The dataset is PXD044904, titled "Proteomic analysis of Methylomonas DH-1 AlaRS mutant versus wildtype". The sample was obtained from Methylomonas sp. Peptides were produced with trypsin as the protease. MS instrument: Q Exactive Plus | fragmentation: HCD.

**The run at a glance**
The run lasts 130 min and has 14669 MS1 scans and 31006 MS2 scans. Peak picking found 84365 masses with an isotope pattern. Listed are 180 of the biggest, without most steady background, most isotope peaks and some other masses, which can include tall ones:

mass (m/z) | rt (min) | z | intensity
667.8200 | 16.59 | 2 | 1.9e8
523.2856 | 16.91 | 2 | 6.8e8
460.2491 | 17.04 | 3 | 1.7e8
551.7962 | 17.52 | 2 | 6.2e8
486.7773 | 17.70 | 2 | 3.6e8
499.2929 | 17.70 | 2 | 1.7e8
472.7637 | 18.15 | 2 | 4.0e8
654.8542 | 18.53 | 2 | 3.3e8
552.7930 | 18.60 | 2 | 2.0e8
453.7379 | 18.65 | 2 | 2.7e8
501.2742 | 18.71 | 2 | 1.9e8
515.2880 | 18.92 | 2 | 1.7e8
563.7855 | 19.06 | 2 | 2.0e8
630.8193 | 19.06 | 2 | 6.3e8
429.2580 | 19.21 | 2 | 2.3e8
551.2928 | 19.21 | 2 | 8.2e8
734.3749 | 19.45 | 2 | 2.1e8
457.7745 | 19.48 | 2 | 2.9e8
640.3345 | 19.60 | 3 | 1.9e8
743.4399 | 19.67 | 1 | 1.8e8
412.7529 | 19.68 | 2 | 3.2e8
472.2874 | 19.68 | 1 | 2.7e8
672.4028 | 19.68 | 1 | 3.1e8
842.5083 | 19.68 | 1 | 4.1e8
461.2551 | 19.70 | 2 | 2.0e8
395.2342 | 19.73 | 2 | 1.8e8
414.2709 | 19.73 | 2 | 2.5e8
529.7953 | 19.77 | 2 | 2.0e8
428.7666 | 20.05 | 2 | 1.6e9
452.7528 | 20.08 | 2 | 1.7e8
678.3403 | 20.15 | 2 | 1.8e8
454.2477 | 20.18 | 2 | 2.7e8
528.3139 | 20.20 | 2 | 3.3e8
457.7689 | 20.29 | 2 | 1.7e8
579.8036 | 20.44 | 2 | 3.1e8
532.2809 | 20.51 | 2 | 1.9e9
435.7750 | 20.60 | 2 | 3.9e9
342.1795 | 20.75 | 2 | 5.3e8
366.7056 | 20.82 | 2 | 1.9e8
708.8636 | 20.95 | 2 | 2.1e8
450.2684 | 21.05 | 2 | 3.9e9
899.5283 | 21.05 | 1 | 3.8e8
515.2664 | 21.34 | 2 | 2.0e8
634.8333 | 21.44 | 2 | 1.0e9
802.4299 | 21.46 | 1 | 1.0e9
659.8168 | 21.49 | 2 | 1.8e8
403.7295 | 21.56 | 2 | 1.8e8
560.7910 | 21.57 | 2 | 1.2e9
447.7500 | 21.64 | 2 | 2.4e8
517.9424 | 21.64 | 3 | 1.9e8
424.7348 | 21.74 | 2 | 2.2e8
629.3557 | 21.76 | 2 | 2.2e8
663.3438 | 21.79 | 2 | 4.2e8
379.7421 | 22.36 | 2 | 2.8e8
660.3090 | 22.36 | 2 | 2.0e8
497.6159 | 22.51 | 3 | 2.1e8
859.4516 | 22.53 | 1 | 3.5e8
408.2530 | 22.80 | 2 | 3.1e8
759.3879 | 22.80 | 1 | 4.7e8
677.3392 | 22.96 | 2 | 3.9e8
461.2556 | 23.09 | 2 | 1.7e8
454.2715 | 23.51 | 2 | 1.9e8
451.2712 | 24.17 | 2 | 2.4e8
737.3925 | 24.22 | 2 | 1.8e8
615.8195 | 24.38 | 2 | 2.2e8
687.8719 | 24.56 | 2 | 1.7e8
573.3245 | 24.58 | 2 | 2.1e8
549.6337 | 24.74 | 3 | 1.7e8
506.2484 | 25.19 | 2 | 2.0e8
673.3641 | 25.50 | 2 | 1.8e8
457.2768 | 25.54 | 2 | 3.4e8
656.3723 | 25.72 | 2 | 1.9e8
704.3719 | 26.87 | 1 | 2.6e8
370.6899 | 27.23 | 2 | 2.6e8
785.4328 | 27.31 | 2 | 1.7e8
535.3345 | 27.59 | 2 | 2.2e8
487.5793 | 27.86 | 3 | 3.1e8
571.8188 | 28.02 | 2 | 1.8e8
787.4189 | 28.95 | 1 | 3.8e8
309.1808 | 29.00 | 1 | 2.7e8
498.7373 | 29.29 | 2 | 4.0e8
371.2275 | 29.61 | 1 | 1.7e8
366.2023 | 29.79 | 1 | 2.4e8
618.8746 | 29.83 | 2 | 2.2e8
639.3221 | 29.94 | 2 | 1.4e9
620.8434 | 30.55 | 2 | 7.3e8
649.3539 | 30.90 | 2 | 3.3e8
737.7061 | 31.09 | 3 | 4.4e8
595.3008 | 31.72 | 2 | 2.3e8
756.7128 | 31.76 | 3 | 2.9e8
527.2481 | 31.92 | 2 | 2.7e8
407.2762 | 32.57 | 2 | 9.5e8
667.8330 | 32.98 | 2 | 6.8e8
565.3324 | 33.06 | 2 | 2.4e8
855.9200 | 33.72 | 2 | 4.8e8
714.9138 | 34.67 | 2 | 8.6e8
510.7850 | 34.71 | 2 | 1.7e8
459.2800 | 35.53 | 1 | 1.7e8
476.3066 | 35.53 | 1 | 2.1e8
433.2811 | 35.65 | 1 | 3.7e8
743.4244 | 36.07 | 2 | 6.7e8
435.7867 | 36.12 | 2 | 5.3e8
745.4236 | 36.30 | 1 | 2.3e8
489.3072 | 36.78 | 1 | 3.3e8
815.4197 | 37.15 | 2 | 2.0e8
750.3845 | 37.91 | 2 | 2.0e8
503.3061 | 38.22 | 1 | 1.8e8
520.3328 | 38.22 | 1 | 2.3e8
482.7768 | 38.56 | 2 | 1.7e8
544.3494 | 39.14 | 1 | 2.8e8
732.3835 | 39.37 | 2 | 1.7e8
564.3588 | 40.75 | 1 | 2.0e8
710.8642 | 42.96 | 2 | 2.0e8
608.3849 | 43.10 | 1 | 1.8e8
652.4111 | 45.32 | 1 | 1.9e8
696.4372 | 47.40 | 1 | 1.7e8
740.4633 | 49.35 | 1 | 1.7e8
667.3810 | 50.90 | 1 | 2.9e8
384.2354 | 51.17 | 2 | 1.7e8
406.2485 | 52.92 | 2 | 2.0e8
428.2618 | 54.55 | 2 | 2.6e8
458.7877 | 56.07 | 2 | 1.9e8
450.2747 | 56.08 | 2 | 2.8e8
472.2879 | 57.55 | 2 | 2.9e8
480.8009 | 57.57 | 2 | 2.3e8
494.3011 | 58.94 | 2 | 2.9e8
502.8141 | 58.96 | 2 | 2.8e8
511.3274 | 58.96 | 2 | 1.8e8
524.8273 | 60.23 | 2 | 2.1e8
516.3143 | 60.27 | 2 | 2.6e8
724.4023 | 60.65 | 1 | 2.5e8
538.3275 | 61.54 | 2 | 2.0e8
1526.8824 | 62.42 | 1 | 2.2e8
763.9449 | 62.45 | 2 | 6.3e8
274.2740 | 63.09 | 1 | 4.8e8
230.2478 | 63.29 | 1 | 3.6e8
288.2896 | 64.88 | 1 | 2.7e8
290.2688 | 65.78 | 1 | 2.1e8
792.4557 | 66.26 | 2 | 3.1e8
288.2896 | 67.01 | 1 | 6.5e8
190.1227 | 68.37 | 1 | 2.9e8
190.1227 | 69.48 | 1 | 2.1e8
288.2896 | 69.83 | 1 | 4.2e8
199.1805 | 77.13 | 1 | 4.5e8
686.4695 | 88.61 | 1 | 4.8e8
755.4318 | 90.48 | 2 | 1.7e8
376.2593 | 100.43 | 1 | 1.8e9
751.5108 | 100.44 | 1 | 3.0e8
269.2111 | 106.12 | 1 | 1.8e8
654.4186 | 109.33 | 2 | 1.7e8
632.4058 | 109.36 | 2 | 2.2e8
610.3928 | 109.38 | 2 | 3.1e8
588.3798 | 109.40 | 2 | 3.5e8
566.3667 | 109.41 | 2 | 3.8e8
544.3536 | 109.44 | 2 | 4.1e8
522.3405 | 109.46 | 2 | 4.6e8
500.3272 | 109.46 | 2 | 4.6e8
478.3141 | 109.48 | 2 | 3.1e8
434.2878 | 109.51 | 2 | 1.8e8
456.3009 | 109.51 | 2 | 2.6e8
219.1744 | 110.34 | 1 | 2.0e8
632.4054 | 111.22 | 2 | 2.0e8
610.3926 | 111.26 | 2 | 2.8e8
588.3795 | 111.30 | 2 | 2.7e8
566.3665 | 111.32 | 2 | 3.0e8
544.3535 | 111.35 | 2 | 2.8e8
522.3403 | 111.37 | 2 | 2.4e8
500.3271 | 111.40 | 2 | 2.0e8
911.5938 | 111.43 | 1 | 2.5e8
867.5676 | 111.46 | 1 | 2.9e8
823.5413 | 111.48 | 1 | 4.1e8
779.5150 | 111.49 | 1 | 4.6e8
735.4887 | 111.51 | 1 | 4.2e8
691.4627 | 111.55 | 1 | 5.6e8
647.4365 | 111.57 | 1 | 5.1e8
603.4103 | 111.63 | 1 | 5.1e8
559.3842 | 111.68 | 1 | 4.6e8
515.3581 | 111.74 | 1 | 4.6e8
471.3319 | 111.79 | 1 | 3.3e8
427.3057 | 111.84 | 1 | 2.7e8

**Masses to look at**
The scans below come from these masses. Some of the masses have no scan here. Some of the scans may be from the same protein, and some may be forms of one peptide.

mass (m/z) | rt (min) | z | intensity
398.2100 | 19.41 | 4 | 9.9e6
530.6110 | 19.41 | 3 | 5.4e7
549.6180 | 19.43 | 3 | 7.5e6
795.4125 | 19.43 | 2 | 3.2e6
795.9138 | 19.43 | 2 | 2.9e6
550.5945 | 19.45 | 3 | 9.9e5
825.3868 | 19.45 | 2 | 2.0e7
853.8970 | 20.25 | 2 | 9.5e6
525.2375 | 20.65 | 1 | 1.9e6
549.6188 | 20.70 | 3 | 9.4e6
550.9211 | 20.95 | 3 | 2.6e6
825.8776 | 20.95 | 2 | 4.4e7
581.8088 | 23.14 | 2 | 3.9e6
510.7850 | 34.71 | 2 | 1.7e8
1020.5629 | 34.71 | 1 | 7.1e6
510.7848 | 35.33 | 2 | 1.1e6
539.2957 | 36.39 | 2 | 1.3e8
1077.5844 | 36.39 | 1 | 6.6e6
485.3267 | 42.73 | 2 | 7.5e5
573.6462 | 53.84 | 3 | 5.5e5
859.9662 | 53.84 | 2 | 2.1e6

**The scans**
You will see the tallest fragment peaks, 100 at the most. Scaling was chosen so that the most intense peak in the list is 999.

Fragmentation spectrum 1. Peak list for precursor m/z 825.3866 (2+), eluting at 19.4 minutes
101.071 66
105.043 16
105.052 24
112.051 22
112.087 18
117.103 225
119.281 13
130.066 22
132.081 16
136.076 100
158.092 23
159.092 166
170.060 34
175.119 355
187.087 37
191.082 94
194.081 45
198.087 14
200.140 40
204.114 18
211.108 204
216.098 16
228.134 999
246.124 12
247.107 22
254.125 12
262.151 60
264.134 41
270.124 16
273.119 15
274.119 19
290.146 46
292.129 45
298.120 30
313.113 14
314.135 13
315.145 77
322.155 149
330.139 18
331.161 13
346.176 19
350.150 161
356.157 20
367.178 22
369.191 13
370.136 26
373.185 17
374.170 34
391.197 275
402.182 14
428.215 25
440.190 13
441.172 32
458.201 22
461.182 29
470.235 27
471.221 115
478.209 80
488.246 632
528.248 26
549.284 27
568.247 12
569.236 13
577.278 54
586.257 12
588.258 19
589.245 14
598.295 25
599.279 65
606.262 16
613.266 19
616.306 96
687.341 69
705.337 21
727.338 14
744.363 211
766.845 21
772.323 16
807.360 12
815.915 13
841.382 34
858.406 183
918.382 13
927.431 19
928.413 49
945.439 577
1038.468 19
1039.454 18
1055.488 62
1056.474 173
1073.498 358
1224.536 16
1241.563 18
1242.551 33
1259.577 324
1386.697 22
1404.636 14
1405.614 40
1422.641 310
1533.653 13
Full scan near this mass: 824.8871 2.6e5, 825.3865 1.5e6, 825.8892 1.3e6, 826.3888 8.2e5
Identified fragments:
b2+ 228.13
y4+ 488.25
y9+ 945.44
y10+ 1073.50
y1+ 175.12
b11+ 1259.58
y12+ 1422.64
b3+ 391.20
y7+ 744.36
b2-NH3+ 211.11
y8+ 858.41
y10-NH3+ 1056.47
imm(W) 159.09
internal-YW 350.15
internal-YW-CO 322.16
y4-NH3+ 471.22
imm(Y) 136.08
y5+ 616.31
internal-QYW 478.21
internal-WQ 315.15
y6+ 687.34
imm(Q) 101.07
y5-NH3+ 599.28
y10-H2O+ 1055.49
b4+ 577.28
y9-NH3+ 928.41
y2+ 290.15
internal-QY 292.13
internal-QY-CO 264.13
y12-NH3+ 1405.61
a2+ 200.14
y8-NH3+ 841.38
b3-NH3+ 374.17
b11-NH3+ 1242.55
y4-H2O+ 470.24
a4+ 549.28
y10-H2O++ 528.25
y5-H2O+ 598.30
y1-NH3+ 158.09
b5+ 705.34
y13-H2O++ 766.85
y9-H2O+ 927.43
internal-QSN 330.14
b11-H2O+ 1241.56
imm(R-NH3) 112.09
b3-H2O+ 373.19
internal-QS 216.10
y2-NH3+ 273.12
y7-NH3+ 727.34
internal-QS-H2O 198.09
y12-H2O+ 1404.64
internal-PTD 314.14
Putative peptide: VQYWQSNGAQPTDR
Match probability: 99%

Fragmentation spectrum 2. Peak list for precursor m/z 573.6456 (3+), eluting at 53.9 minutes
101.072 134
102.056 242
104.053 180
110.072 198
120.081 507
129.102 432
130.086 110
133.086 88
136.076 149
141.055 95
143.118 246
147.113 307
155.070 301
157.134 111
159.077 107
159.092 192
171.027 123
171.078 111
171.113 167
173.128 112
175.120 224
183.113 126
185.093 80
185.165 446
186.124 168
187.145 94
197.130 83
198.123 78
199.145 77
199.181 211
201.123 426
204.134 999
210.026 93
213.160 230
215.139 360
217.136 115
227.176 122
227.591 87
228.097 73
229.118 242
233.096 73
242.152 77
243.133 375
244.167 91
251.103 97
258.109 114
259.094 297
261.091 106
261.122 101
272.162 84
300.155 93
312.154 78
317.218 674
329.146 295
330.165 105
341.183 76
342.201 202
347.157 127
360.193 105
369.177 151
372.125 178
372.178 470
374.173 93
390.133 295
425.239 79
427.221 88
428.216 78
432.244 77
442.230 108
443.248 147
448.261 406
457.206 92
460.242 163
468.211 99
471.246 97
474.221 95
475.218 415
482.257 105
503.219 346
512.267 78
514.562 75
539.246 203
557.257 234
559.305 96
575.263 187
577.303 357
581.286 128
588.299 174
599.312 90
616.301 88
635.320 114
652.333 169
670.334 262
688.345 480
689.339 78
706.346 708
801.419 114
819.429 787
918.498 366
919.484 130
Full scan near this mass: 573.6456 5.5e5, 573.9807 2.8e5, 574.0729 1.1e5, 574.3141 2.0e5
Identified fragments:
y2+ 204.13
y7+ 819.43
y6+ 706.35
y3+ 317.22
b7+ 688.35
internal-LEE 372.18
y1-H2O+ 129.10
a2+ 201.12
y4+ 448.26
y8+ 918.50
y5+ 577.30
internal-LEEM 503.22
y1+ 147.11
internal-EEM 390.13
b7-H2O+ 670.33
imm(E) 102.06
b2+ 229.12
b3+ 342.20
imm(M) 104.05
internal-EEM-H2O 372.13
y2-H2O+ 186.12
b4+ 443.25
internal-TSSA 347.16
y7-H2O+ 801.42
y1-NH3+ 130.09
internal-DIT 330.17
internal-VLEE 471.25
internal-EMI 374.17
b6-H2O+ 599.31
internal-SAI 272.16
b4-H2O+ 425.24
b5-H2O+ 512.27
internal-DIT-H2O 312.15
Putative peptide: LDITSSAIVLEEMIGK
Match probability: 50%
Runners-up: IDITSSAIVLEEMIGK (50%)
I/L variants: identical fragment masses.

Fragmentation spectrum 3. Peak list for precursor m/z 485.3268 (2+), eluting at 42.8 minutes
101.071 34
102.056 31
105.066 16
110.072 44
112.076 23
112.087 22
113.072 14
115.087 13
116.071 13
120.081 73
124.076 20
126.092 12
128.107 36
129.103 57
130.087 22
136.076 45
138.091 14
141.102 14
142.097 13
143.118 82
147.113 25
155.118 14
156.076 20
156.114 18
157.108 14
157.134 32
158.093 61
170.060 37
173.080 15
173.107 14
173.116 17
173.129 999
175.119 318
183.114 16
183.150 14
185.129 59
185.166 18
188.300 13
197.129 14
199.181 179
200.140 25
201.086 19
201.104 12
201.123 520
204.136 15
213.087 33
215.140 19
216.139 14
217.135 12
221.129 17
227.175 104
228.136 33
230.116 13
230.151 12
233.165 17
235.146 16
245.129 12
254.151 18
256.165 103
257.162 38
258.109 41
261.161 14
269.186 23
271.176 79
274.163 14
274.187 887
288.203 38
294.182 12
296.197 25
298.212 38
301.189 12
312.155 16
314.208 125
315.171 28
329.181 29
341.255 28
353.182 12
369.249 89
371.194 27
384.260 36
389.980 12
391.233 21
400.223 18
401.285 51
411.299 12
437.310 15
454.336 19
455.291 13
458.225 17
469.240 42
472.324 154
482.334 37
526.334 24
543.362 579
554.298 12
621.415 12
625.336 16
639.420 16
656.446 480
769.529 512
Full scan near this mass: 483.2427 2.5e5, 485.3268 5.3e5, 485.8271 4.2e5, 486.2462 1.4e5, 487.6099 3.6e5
Identified fragments:
a2+ 173.13
y5+ 543.36
b2+ 201.12
y7+ 769.53
y6+ 656.45
y1+ 175.12
internal-IL-CO 199.18
y4+ 472.32
b3+ 314.21
internal-IL 227.18
internal-LAA 256.17
internal-LLAA 369.25
y2-NH3+ 271.18
y1-NH3+ 158.09
internal-LA 185.13
y3+ 401.29
y2+ 288.20
internal-LLA 298.21
y3-NH3+ 384.26
internal-LA-CO 157.13
b3-H2O+ 296.20
y5-NH3+ 526.33
imm(R-NH3) 112.09
y6-NH3+ 639.42
b2-H2O+ 183.11
y1-H2O+ 157.11
internal-ILLA 411.30
Putative peptide: SILLAALLR
Match probability: 99%

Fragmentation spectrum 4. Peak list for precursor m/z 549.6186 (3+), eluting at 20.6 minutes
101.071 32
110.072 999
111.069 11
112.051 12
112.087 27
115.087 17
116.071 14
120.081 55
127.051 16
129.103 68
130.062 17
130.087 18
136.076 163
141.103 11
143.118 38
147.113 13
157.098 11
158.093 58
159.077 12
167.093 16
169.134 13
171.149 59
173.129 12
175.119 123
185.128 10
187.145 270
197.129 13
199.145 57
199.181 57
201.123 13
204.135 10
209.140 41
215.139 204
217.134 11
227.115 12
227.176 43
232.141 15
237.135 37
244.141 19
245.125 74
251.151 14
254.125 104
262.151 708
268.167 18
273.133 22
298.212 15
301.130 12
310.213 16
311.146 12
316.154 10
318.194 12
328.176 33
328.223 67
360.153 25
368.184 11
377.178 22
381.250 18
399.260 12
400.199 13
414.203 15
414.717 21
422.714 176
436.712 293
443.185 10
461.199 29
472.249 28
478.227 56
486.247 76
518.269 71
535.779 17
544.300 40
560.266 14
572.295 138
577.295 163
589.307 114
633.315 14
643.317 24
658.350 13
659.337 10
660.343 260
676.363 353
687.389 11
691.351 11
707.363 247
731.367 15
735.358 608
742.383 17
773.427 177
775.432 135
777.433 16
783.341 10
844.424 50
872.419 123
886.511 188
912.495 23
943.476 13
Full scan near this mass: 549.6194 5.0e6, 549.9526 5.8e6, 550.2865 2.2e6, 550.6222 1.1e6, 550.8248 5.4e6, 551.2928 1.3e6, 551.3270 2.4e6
Identified fragments:
imm(H) 110.07
y2+ 262.15
b5+ 735.36
y6+ 676.36
b6++ 436.71
y11++ 660.34
a5+ 707.36
imm(Y) 136.08
y5+ 577.30
b4+ 572.30
y7+ 775.43
b6+ 872.42
y1+ 175.12
b7++ 486.25
y2-NH3+ 245.13
internal-VV-CO 171.15
y1-NH3+ 158.09
internal-VV 199.15
y4+ 478.23
imm(F) 120.08
a6+ 844.42
internal-HV-CO 209.14
a4+ 544.30
internal-HV 237.14
b2+ 328.18
y4-NH3+ 461.20
imm(R-NH3) 112.09
y3-NH3+ 360.15
y8+ 912.50
y3+ 377.18
internal-YH-CO 273.13
y2-H2O+ 244.14
b8++ 535.78
internal-VVV 298.21
y5-NH3+ 560.27
internal-YHV 400.20
y6-H2O+ 658.35
internal-VT 201.12
b2-NH3+ 311.15
internal-VVVT 399.26
internal-YH 301.13
internal-VT-CO 173.13
b5++ 368.18
y6-NH3+ 659.34
Putative peptide: [Carbamidomethyl]-NRPFYHVVVTDSR
Match probability: 70%
Runners-up: none of these (30%)

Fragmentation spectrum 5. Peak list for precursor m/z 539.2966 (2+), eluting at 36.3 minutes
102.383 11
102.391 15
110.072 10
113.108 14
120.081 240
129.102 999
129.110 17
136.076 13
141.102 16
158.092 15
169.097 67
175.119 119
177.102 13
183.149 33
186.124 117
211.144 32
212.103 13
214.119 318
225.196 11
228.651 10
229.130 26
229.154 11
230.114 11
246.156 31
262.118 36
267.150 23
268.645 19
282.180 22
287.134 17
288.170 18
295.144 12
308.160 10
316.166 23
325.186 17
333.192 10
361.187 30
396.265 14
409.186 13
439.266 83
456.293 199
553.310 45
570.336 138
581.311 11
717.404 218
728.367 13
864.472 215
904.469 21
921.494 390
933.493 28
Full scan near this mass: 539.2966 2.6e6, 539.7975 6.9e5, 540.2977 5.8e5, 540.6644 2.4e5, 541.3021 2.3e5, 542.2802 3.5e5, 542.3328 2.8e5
Identified fragments:
a1+ 129.10
y8+ 921.49
b2+ 214.12
imm(F) 120.08
y6+ 717.40
y7+ 864.47
y4+ 456.29
y5+ 570.34
y1+ 175.12
a2+ 186.12
y4-NH3+ 439.27
y5-NH3+ 553.31
internal-FN 262.12
internal-PL-CO 183.15
internal-PL 211.14
y2+ 246.16
b3+ 361.19
y2-NH3+ 229.13
internal-FF-CO 267.15
internal-PLA 282.18
y8-NH3+ 904.47
internal-NPL 325.19
y1-NH3+ 158.09
internal-FFN 409.19
internal-NP 212.10
internal-FF 295.14
y4++ 228.65
a3+ 333.19
Putative peptide: [Carbamidomethyl]-VGFFNPLAR
Match probability: 85%
Runners-up: none of these (15%)

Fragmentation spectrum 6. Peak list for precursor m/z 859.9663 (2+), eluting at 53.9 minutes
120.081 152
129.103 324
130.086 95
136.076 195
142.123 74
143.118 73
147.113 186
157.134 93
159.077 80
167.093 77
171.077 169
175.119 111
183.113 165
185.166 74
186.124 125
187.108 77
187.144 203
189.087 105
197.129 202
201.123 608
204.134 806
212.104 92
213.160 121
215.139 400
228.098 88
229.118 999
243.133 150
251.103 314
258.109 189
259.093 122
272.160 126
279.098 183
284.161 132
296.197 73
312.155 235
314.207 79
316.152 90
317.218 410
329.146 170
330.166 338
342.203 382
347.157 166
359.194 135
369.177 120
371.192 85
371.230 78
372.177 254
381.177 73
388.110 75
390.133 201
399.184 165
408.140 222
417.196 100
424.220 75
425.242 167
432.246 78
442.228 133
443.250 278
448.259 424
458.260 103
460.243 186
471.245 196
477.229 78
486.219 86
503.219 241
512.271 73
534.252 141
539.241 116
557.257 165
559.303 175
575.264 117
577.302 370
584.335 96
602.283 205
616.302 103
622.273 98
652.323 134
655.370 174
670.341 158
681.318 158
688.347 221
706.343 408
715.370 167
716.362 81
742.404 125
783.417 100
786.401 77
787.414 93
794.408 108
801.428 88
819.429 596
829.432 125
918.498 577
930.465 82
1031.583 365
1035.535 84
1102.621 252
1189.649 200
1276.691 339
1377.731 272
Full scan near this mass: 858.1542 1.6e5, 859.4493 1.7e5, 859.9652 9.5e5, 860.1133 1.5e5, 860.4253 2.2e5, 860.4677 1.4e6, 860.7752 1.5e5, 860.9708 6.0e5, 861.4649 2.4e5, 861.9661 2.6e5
Identified fragments:
b2+ 229.12
y2+ 204.13
a2+ 201.12
y7+ 819.43
y8+ 918.50
y4+ 448.26
y3+ 317.22
y6+ 706.34
internal-IT 215.14
b3+ 342.20
y5+ 577.30
y9+ 1031.58
y12+ 1276.69
internal-DIT 330.17
y1-H2O+ 129.10
b4+ 443.25
y13+ 1377.73
internal-LEE 372.18
y10+ 1102.62
internal-LEEM 503.22
internal-DIT-H2O 312.16
b7+ 688.35
internal-IT-CO 187.14
internal-IT-H2O 197.13
internal-EEM 390.13
y11+ 1189.65
internal-VLEE 471.25
y1+ 147.11
internal-TS-H2O 171.08
b4-H2O+ 425.24
internal-TSSA 347.16
b7-H2O+ 670.34
internal-LE 243.13
internal-SSAI 359.19
internal-SAI 272.16
y2-H2O+ 186.12
internal-EE 259.09
internal-IV 213.16
internal-TS 189.09
internal-DITS 417.20
y1-NH3+ 130.09
b8+ 801.43
internal-SA 159.08
a3+ 314.21
internal-SAIV 371.23
y2-NH3+ 187.11
internal-IV-CO 185.17
b5-H2O+ 512.27
Putative peptide: LDITSSAIVLEEMIGK
Match probability: 50%
Runners-up: IDITSSAIVLEEMIGK (50%)
I/L variants: identical fragment masses.

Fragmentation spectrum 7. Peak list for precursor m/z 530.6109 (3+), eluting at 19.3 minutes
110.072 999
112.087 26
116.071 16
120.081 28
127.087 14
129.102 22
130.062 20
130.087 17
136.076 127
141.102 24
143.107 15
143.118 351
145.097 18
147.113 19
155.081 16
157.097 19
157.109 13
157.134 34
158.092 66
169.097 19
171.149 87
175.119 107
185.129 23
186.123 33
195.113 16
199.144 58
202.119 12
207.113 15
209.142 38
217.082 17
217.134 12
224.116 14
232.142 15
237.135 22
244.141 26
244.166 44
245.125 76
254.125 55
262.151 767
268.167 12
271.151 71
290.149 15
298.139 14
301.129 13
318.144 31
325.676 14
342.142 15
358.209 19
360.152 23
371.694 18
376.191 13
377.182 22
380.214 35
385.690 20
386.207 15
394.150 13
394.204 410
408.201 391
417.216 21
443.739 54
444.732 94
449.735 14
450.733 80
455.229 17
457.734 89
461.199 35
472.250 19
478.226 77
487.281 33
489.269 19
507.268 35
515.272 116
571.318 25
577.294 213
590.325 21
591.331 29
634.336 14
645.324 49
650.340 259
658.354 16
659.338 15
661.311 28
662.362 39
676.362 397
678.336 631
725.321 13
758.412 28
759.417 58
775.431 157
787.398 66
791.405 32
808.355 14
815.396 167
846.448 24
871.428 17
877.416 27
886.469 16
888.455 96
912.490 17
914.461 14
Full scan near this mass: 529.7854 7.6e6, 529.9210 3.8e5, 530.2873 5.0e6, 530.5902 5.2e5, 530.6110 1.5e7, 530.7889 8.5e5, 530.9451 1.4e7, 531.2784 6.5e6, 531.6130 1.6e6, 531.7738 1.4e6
Identified fragments:
imm(H) 110.07
y2+ 262.15
b5+ 678.34
y6+ 676.36
b6++ 408.20
a5+ 650.34
y5+ 577.29
b6+ 815.40
y7+ 775.43
imm(Y) 136.08
b4+ 515.27
y1+ 175.12
b7++ 457.73
internal-VV-CO 171.15
y4+ 478.23
y2-NH3+ 245.13
b2+ 271.15
y1-NH3+ 158.09
a6+ 787.40
internal-VV 199.14
b2-NH3+ 254.13
internal-HV-CO 209.14
b8++ 507.27
y4-NH3+ 461.20
a4+ 487.28
b5-NH3+ 661.31
imm(F) 120.08
imm(R-NH3) 112.09
y2-H2O+ 244.14
y3-NH3+ 360.15
internal-HV 237.14
y3+ 377.18
internal-TD 217.08
y8+ 912.49
y6-H2O+ 658.35
a7+ 886.47
y6-NH3+ 659.34
b7+ 914.46
internal-YH 301.13
y1-H2O+ 157.11
Putative peptide: NRPFYHVVVTDSR
Match probability: 99%

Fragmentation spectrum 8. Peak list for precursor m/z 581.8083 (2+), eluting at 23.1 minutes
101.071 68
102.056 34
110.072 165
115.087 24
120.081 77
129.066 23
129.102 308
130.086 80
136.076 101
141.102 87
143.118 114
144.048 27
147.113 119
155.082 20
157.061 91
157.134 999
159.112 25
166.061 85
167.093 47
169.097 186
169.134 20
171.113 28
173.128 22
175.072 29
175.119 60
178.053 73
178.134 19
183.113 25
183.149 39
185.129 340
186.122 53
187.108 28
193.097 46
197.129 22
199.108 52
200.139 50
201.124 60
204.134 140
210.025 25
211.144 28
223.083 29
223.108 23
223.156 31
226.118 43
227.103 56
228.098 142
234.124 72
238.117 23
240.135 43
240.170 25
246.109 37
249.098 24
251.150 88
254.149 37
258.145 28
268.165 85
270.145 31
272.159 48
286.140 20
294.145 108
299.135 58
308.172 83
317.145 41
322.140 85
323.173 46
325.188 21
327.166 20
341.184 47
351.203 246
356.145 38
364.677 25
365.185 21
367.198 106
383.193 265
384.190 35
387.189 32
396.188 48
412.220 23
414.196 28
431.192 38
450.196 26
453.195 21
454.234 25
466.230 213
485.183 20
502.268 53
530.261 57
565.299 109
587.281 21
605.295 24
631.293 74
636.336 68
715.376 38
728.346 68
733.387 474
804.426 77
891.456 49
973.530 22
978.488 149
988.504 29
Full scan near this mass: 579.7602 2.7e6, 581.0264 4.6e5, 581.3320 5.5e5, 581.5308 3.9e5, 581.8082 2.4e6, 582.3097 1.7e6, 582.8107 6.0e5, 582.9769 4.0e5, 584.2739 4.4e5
Identified fragments:
a2+ 157.13
y7+ 733.39
b2+ 185.13
y1-H2O+ 129.10
internal-PAVD 383.19
y3+ 351.20
y4+ 466.23
internal-AP 169.10
y10+ 978.49
internal-SSA-H2O 228.10
y2+ 204.13
y1+ 147.11
internal-AV-CO 143.12
y5+ 565.30
y7++ 367.20
internal-SS-H2O 157.06
internal-AP-CO 141.10
internal-PAV 268.17
y1-NH3+ 130.09
imm(F) 120.08
y8+ 804.43
y6+ 636.34
internal-IS 201.12
internal-PAVDF 530.26
y2-H2O+ 186.12
y9+ 891.46
b3+ 272.16
b4-H2O+ 341.18
internal-APA 240.14
y7-H2O+ 715.38
b3-H2O+ 254.15
internal-SSA 246.11
internal-SS 175.07
y2-NH3+ 187.11
internal-AV 171.11
internal-IS-H2O 183.11
b5-H2O+ 412.22
internal-IS-CO 173.13
internal-PAVDFG 587.28
internal-AVD 286.14
internal-SAPA 327.17
Putative peptide: AISSAPAVDFGK
Match probability: 99%

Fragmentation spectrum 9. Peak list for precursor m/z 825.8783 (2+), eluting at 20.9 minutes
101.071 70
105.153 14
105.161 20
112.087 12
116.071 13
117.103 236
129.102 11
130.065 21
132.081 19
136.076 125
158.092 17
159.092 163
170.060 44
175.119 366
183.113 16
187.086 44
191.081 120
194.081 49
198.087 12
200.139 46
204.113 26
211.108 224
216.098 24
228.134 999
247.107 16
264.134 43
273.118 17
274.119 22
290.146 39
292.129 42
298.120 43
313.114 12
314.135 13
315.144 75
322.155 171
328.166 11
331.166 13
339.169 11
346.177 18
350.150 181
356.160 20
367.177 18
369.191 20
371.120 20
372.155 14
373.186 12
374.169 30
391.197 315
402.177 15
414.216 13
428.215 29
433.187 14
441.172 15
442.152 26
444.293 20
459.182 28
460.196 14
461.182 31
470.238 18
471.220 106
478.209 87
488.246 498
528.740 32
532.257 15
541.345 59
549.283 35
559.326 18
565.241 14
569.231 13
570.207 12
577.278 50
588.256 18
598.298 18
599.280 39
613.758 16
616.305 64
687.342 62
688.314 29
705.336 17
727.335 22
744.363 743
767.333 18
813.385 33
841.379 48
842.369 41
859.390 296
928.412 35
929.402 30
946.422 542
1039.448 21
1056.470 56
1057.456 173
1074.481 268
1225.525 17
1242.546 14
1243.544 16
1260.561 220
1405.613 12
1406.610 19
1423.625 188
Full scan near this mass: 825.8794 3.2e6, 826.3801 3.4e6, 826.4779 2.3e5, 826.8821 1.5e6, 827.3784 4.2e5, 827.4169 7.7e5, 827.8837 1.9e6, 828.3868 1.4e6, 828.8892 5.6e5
Compared with scan 1, this peptide measures about 0.98 Da heavier. The peaks in common include scan 1's b4+, b5+, y1+, y2+, y4+, y5+, y6+ and y7+. Moved by the same mass: scan 1's b11+ to 1260.56, y8+ to 859.39, y9+ to 946.42, y10+ to 1074.48, y12+ to 1423.63.
Identified fragments:
b2+ 228.13
y7+ 744.36
y9+ 946.42
y4+ 488.25
y1+ 175.12
b3+ 391.20
y8+ 859.39
y10+ 1074.48
b2-NH3+ 211.11
b11+ 1260.56
y12+ 1423.63
internal-YW 350.15
y10-NH3+ 1057.46
internal-YW-CO 322.16
imm(W) 159.09
imm(Y) 136.08
y4-NH3+ 471.22
internal-QYW 478.21
internal-WQ 315.14
imm(Q) 101.07
y5+ 616.31
y6+ 687.34
y10-H2O+ 1056.47
b4+ 577.28
y8-H2O+ 841.38
a2+ 200.14
internal-QY-CO 264.13
internal-QY 292.13
y8-NH3+ 842.37
y2+ 290.15
y5-NH3+ 599.28
y9-H2O+ 928.41
a4+ 549.28
y10-H2O++ 528.74
b3-NH3+ 374.17
y9-NH3+ 929.40
b5-NH3+ 688.31
internal-QS 216.10
y7-NH3+ 727.34
y12-H2O+ M+1 1406.61
y4-H2O+ 470.24
y13-H2O++ 767.33
y5-H2O+ 598.30
b5+ 705.34
y1-NH3+ 158.09
y2-NH3+ 273.12
b11-NH3+ 1243.54
internal-WQS 402.18
internal-YWQS 565.24
b11-H2O+ 1242.55
internal-PTD 314.14
y12-H2O+ 1405.61
b3-H2O+ 373.19
internal-QS-H2O 198.09
imm(R-NH3) 112.09
Putative peptide: VQYWQSN[Deamidated]GAQPTDR
Match probability: 99%

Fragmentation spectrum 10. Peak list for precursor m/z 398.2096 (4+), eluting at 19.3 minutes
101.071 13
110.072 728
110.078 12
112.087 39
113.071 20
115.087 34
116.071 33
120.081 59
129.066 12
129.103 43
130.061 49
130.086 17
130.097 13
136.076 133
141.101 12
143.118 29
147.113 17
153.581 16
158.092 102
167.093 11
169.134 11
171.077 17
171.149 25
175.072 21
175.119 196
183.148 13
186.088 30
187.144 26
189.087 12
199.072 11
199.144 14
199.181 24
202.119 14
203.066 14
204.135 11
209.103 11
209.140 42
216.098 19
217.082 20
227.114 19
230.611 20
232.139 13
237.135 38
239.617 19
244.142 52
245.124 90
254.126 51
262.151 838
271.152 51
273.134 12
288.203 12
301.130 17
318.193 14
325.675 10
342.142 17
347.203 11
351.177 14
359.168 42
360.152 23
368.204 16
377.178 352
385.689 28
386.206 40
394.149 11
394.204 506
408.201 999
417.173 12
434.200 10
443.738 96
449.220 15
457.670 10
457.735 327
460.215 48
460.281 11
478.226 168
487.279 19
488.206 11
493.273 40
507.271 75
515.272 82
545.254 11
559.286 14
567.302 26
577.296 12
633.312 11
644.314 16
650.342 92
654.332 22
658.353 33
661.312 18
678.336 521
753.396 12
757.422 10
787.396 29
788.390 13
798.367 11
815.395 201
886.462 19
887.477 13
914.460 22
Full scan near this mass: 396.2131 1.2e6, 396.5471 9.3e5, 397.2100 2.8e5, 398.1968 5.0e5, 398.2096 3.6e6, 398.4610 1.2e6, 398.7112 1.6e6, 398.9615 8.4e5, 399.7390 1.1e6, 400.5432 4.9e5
The same neutral mass as scan 7, at another charge and at about the same time. Shared peaks include that scan's b7+, b7++, b8++, y1+, y2+, y3+, y4+ and y5+.
Identified fragments:
b6++ 408.20
y2+ 262.15
imm(H) 110.07
b5+ 678.34
y3+ 377.18
b7++ 457.74
b6+ 815.40
y1+ 175.12
y4+ 478.23
imm(Y) 136.08
y1-NH3+ 158.09
a5+ 650.34
y2-NH3+ 245.12
b4+ 515.27
b8++ 507.27
imm(F) 120.08
y2-H2O+ 244.14
b2+ 271.15
b2-NH3+ 254.13
y4-H2O+ 460.22
y3-H2O+ 359.17
internal-HV-CO 209.14
imm(R-NH3) 112.09
internal-HV 237.14
y6-H2O+ 658.35
a6+ 787.40
internal-VV-CO 171.15
y3-NH3+ 360.15
b7+ 914.46
internal-DS-CO 175.07
internal-TD 217.08
y4-H2O++ 230.61
a4+ 487.28
y4++ 239.62
b5-NH3+ 661.31
internal-YH 301.13
b3+ 368.20
b7-NH3++ 449.22
internal-DS 203.07
internal-VV 199.14
b3-NH3+ 351.18
y5-H2O+ 559.29
internal-TD-CO 189.09
y5+ 577.30
internal-YH-CO 273.13
internal-TD-H2O 199.07
internal-PFYH 545.25
b6-NH3+ 798.37
y7-H2O+ 757.42
Putative peptide: NRPFYHVVVTDSR
Match probability: 99%

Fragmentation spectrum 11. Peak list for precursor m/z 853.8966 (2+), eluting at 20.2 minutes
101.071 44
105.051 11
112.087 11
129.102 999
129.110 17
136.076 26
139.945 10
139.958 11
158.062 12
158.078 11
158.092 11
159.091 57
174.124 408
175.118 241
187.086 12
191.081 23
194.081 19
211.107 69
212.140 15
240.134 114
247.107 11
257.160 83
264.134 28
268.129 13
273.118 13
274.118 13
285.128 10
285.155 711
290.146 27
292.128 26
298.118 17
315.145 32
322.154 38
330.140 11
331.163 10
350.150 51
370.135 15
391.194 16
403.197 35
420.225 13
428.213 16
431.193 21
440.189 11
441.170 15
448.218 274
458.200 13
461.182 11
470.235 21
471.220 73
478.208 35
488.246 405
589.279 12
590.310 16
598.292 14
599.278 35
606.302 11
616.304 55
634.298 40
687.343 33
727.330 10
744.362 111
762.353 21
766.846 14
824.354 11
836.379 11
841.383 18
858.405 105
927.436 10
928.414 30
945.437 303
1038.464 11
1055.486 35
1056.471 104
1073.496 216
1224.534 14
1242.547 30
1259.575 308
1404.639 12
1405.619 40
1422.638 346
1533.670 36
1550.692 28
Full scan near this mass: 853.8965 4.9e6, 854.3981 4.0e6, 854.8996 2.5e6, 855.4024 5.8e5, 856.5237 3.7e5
Compared with scan 1, this peptide measures about 57.02 Da heavier. Recurring here: scan 1's y4+, y5+, y6+, y7+, y8+, y9+, y10+ and y12+. Shifted by that mass: scan 1's b2+ to 285.16, b3+ to 448.22, b4+ to 634.30, b5+ to 762.35.
Identified fragments:
a1+ 129.10
b2+ 285.16
y4+ 488.25
y12+ 1422.64
y11+ 1259.58
y9+ 945.44
b3+ 448.22
y1+ 175.12
y10+ 1073.50
y7+ 744.36
y8+ 858.41
y10-NH3+ 1056.47
a2+ 257.16
y4-NH3+ 471.22
imm(W) 159.09
y5+ 616.30
internal-YW 350.15
imm(Q) 101.07
y12-NH3+ 1405.62
b4+ 634.30
internal-YW-CO 322.15
y13-NH3+ 1533.67
y5-NH3+ 599.28
y10-H2O+ 1055.49
internal-QYW 478.21
y6+ 687.34
internal-WQ 315.15
y9-NH3+ 928.41
y11-NH3+ 1242.55
internal-QY-CO 264.13
y13+ 1550.69
y2+ 290.15
imm(Y) 136.08
internal-QY 292.13
b3-NH3+ 431.19
y4-H2O+ 470.24
b5+ 762.35
y8-NH3+ 841.38
y3+ 391.19
y13-H2O++ 766.85
y5-H2O+ 598.29
a3+ 420.23
b2-NH3+ 268.13
y2-NH3+ 273.12
y12-H2O+ 1404.64
a4+ 606.30
imm(R-NH3) 112.09
y1-NH3+ 158.09
internal-QSN 330.14
y7-NH3+ 727.33
Putative peptide: [Carbamidomethyl]-VQYWQSNGAQPTDR
Match probability: 85%
Runners-up: none of these (15%)

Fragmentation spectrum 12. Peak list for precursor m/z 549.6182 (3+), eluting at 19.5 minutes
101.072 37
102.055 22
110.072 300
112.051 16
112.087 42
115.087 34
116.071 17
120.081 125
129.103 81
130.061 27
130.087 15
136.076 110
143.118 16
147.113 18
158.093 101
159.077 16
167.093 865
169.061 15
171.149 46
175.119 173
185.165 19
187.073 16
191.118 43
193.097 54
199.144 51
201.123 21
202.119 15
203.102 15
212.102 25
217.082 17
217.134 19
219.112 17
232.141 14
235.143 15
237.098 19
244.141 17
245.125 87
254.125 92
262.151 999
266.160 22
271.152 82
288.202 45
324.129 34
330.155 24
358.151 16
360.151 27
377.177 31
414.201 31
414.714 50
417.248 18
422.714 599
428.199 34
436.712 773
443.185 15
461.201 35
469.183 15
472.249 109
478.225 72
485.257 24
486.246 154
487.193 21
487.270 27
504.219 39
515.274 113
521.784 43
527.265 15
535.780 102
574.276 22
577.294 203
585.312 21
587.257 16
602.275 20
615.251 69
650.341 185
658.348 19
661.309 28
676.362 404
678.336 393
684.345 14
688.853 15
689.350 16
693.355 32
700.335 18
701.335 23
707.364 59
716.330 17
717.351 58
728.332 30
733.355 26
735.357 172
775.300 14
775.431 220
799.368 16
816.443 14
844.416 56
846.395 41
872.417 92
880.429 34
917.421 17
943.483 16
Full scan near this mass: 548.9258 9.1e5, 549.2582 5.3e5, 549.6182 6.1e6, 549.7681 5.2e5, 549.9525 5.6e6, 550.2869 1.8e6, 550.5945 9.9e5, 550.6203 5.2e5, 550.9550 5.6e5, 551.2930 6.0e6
Relative to scan 7, this peptide measures about 57.02 Da heavier. Recurring here: that scan's b5+, y1+, y2+, y3+, y4+, y5+, y6+ and y7+. Shifted by that mass, divided by the ion's charge: scan 7's b6+ to 872.42, b6++ to 436.71, b7++ to 486.25, b8++ to 535.78.
Identified fragments:
y2+ 262.15
b6++ 436.71
y6+ 676.36
b5+ 678.34
imm(H) 110.07
y7+ 775.43
y5+ 577.29
a5+ 650.34
y1+ 175.12
b7++ 486.25
imm(F) 120.08
b4+ 515.27
imm(Y) 136.08
b8++ 535.78
y1-NH3+ 158.09
b2-NH3+ 254.13
b6+ 872.42
y2-NH3+ 245.13
b2+ 271.15
y4+ 478.23
internal-VV 199.14
internal-VV-CO 171.15
imm(R-NH3) 112.09
y4-NH3+ 461.20
b6-NH3++ 428.20
b11++ 693.36
y3+ 377.18
b5-NH3+ 661.31
y3-NH3+ 360.15
y8++ 485.26
internal-YH[Carbamidomethyl]-CO 330.16
b9++ 585.31
internal-VT 201.12
internal-PFYH[Carbamidomethyl] 602.28
y6-H2O+ 658.35
internal-TD 217.08
y2-H2O+ 244.14
y11++ M+1 689.35
internal-YH[Carbamidomethyl] 358.15
y11++ 688.85
b8-NH3++ 527.27
b11-H2O++ 684.35
Putative peptide: NRPFYH[Carbamidomethyl]VVVTDSR
Match probability: 90%

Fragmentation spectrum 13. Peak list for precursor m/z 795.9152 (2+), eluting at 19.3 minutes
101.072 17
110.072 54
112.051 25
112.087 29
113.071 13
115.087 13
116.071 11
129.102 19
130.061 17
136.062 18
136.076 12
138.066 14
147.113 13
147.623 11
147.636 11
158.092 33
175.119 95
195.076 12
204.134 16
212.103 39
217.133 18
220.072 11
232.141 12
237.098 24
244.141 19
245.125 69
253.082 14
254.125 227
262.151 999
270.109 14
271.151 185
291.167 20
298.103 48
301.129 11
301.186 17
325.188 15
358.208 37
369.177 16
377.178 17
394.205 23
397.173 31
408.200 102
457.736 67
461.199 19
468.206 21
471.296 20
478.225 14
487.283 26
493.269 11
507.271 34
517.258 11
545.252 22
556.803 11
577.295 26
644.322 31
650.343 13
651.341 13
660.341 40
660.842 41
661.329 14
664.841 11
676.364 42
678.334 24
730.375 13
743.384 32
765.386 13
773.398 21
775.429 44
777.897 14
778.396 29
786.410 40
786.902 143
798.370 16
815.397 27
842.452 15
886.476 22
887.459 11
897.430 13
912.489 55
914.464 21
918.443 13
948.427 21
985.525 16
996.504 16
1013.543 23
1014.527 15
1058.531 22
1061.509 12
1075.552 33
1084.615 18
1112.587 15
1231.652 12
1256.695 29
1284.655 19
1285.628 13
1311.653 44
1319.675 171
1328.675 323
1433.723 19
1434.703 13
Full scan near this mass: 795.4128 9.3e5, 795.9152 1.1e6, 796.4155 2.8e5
Identified fragments:
y2+ 262.15
b11+ 1328.68
b2-NH3+ 254.13
b2+ 271.15
y11+ 1319.68
p-NH3++ 786.90
b6++ 408.20
y1+ 175.12
y2-NH3+ 245.13
b7++ 457.74
y8+ 912.49
imm(H) 110.07
b11-NH3+ 1311.65
y7+ 775.43
y6+ 676.36
y11++ M+1 660.84
y11++ 660.34
p-H2O++ 786.41
b8++ 507.27
y1-NH3+ 158.09
y9+ 1075.55
internal-PFYHVV 743.38
internal-PFYHV 644.32
imm(R-NH3) 112.09
b6+ 815.40
y5+ 577.30
b5+ 678.33
internal-PFYH 545.25
y9-NH3+ 1058.53
b7+ 914.46
y2-H2O+ 244.14
y4-NH3+ 461.20
y3+ 377.18
b6-NH3+ 798.37
b8-NH3+ 996.50
y4+ 478.23
b7-NH3+ 897.43
y11-H2O++ 651.34
a5+ 650.34
imm(Y) 136.08
b9++ 556.80
b11++ 664.84
internal-YH 301.13
Putative peptide: NRPFYHVVVTDSR via the M+1 peak
Match probability: 99%

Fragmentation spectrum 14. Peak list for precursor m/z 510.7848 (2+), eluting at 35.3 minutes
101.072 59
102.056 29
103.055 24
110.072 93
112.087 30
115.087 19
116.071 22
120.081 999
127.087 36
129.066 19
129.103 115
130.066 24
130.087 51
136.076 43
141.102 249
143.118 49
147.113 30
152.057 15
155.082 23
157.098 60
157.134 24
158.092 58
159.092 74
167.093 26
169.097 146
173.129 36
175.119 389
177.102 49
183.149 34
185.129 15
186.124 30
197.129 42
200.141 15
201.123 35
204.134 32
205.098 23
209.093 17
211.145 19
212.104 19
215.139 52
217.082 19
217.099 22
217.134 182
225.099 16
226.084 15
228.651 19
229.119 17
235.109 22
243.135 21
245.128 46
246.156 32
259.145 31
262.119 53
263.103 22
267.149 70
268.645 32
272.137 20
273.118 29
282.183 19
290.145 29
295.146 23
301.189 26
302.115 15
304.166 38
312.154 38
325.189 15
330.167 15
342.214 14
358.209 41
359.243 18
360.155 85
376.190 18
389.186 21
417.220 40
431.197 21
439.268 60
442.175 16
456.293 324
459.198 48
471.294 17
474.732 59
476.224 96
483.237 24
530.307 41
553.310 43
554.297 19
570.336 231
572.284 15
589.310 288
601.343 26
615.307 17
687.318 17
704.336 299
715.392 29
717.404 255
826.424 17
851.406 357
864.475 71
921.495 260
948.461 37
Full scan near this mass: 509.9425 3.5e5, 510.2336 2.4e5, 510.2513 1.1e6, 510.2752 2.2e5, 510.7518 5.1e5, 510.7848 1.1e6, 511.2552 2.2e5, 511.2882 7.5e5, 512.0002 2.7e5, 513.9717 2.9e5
Against scan 5, this peptide measures about 57.02 Da lighter. Recurring here: that scan's y1+, y2+, y4+, y4++, y5+, y6+, y7+ and y8+. Shifted by that mass: that scan's b2+ to 157.10, b3+ to 304.17.
Identified fragments:
imm(F) 120.08
y1+ 175.12
y4+ 456.29
y8+ 921.50
y6+ 717.40
y5+ 570.34
a2+ 129.10
y7+ 864.48
internal-FF-CO 267.15
y4-NH3+ 439.27
b2+ 157.10
y1-NH3+ 158.09
internal-FN 262.12
internal-GF-CO 177.10
y5-NH3+ 553.31
b3+ 304.17
internal-PL-CO 183.15
y2+ 246.16
imm(R-NH3) 112.09
internal-LA-CO 157.13
internal-FF 295.15
internal-GF 205.10
internal-PLA 282.18
y4++ 228.65
internal-PL 211.15
internal-NP 212.10
y3+ 359.24
internal-NPL 325.19
internal-LA 185.13
y3-NH3+ 342.21
Putative peptide: VGFFNPLAR
Match probability: 99%
Likely also present: APFDLWDR, charge 2, m/z 510.25; its peaks: b2+ 169.10, y2+ 290.15, b4+ 431.20, y3+ 476.22, y4+ 589.31, y5+ 704.34, y6+ 851.41, y7+ 948.46

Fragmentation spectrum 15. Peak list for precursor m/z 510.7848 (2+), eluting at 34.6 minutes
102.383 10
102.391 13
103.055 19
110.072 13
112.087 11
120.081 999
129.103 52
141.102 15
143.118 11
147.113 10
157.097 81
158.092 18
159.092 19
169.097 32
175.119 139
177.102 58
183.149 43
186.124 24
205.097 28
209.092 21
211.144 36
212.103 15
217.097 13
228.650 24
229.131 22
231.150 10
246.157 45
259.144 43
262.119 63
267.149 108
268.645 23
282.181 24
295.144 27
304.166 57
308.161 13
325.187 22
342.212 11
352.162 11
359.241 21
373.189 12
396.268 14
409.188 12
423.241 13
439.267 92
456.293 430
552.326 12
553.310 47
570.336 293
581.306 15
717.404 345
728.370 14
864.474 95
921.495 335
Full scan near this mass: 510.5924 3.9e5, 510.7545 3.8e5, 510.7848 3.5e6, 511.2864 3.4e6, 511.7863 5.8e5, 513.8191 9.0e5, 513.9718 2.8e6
The same precursor as scan 14. Recurring here: that scan's y2+, y3+, y4+, y4++, y5+, y6+, y7+ and y8+.
Identified fragments:
imm(F) 120.08
y4+ 456.29
y6+ 717.40
y8+ 921.50
y5+ 570.34
y1+ 175.12
internal-FF-CO 267.15
y7+ 864.47
y4-NH3+ 439.27
b2+ 157.10
internal-FN 262.12
internal-GF-CO 177.10
b3+ 304.17
a2+ 129.10
y5-NH3+ 553.31
y2+ 246.16
internal-PL-CO 183.15
internal-PL 211.14
internal-GF 205.10
internal-FF 295.14
y4++ 228.65
internal-PLA 282.18
internal-NPL 325.19
y2-NH3+ 229.13
y3+ 359.24
y1-NH3+ 158.09
internal-NP 212.10
internal-FFN 409.19
imm(R-NH3) 112.09
y3-NH3+ 342.21
Putative peptide: VGFFNPLAR
Match probability: 99%

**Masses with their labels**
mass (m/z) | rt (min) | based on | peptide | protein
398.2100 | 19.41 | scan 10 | NRPFYHVVVTDSR | rpsP
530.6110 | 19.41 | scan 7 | NRPFYHVVVTDSR | rpsP
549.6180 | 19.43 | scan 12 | NRPFYH[Carbamidomethyl]VVVTDSR | rpsP
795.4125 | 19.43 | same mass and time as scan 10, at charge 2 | NRPFYHVVVTDSR | rpsP
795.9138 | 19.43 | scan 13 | NRPFYHVVVTDSR via the M+1 peak | rpsP
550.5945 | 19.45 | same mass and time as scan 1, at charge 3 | VQYWQSNGAQPTDR | rpsP
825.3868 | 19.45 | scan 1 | VQYWQSNGAQPTDR | rpsP
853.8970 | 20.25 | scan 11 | [Carbamidomethyl]-VQYWQSNGAQPTDR | rpsP
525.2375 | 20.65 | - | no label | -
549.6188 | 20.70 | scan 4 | [Carbamidomethyl]-NRPFYHVVVTDSR (uncertain) | rpsP, if the peptide is right
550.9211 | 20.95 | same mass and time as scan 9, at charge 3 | VQYWQSN[Deamidated]GAQPTDR | rpsP
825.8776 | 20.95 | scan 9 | VQYWQSN[Deamidated]GAQPTDR | rpsP
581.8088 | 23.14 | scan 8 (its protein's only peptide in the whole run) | AISSAPAVDFGK | LemA family protein (A0A177NEB5) (rests on one peptide)
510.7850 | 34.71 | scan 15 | VGFFNPLAR | rpsP
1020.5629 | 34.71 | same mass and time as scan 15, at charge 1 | VGFFNPLAR | rpsP
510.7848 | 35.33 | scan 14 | VGFFNPLAR | rpsP
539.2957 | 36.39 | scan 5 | [Carbamidomethyl]-VGFFNPLAR | rpsP
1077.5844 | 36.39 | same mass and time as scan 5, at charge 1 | [Carbamidomethyl]-VGFFNPLAR | rpsP
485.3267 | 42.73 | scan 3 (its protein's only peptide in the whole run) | SILLAALLR | Transglutaminase-like domain-containing protein (A0AA91DFX5) (rests on one peptide)
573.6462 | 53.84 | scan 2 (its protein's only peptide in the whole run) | LDITSSAIVLEEMIGK (I or L uncertain) | Outer membrane lipid asymmetry maintenance protein MlaD (A0A177M818) (rests on one peptide)
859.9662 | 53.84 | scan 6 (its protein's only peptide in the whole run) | LDITSSAIVLEEMIGK (I or L uncertain) | Outer membrane lipid asymmetry maintenance protein MlaD (A0A177M818) (rests on one peptide)

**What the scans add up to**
- Scans 1, 5, 7, 9, 10, 11, 12, 13, 14 and 15: 3 peptides of Small ribosomal subunit protein bS16 (rpsP, A0A177NSU2, Methylomonas koyamae). These scans cover residues 13-25, 36-44 and 57-70 of its 83 residues. Scan 4 may belong here too.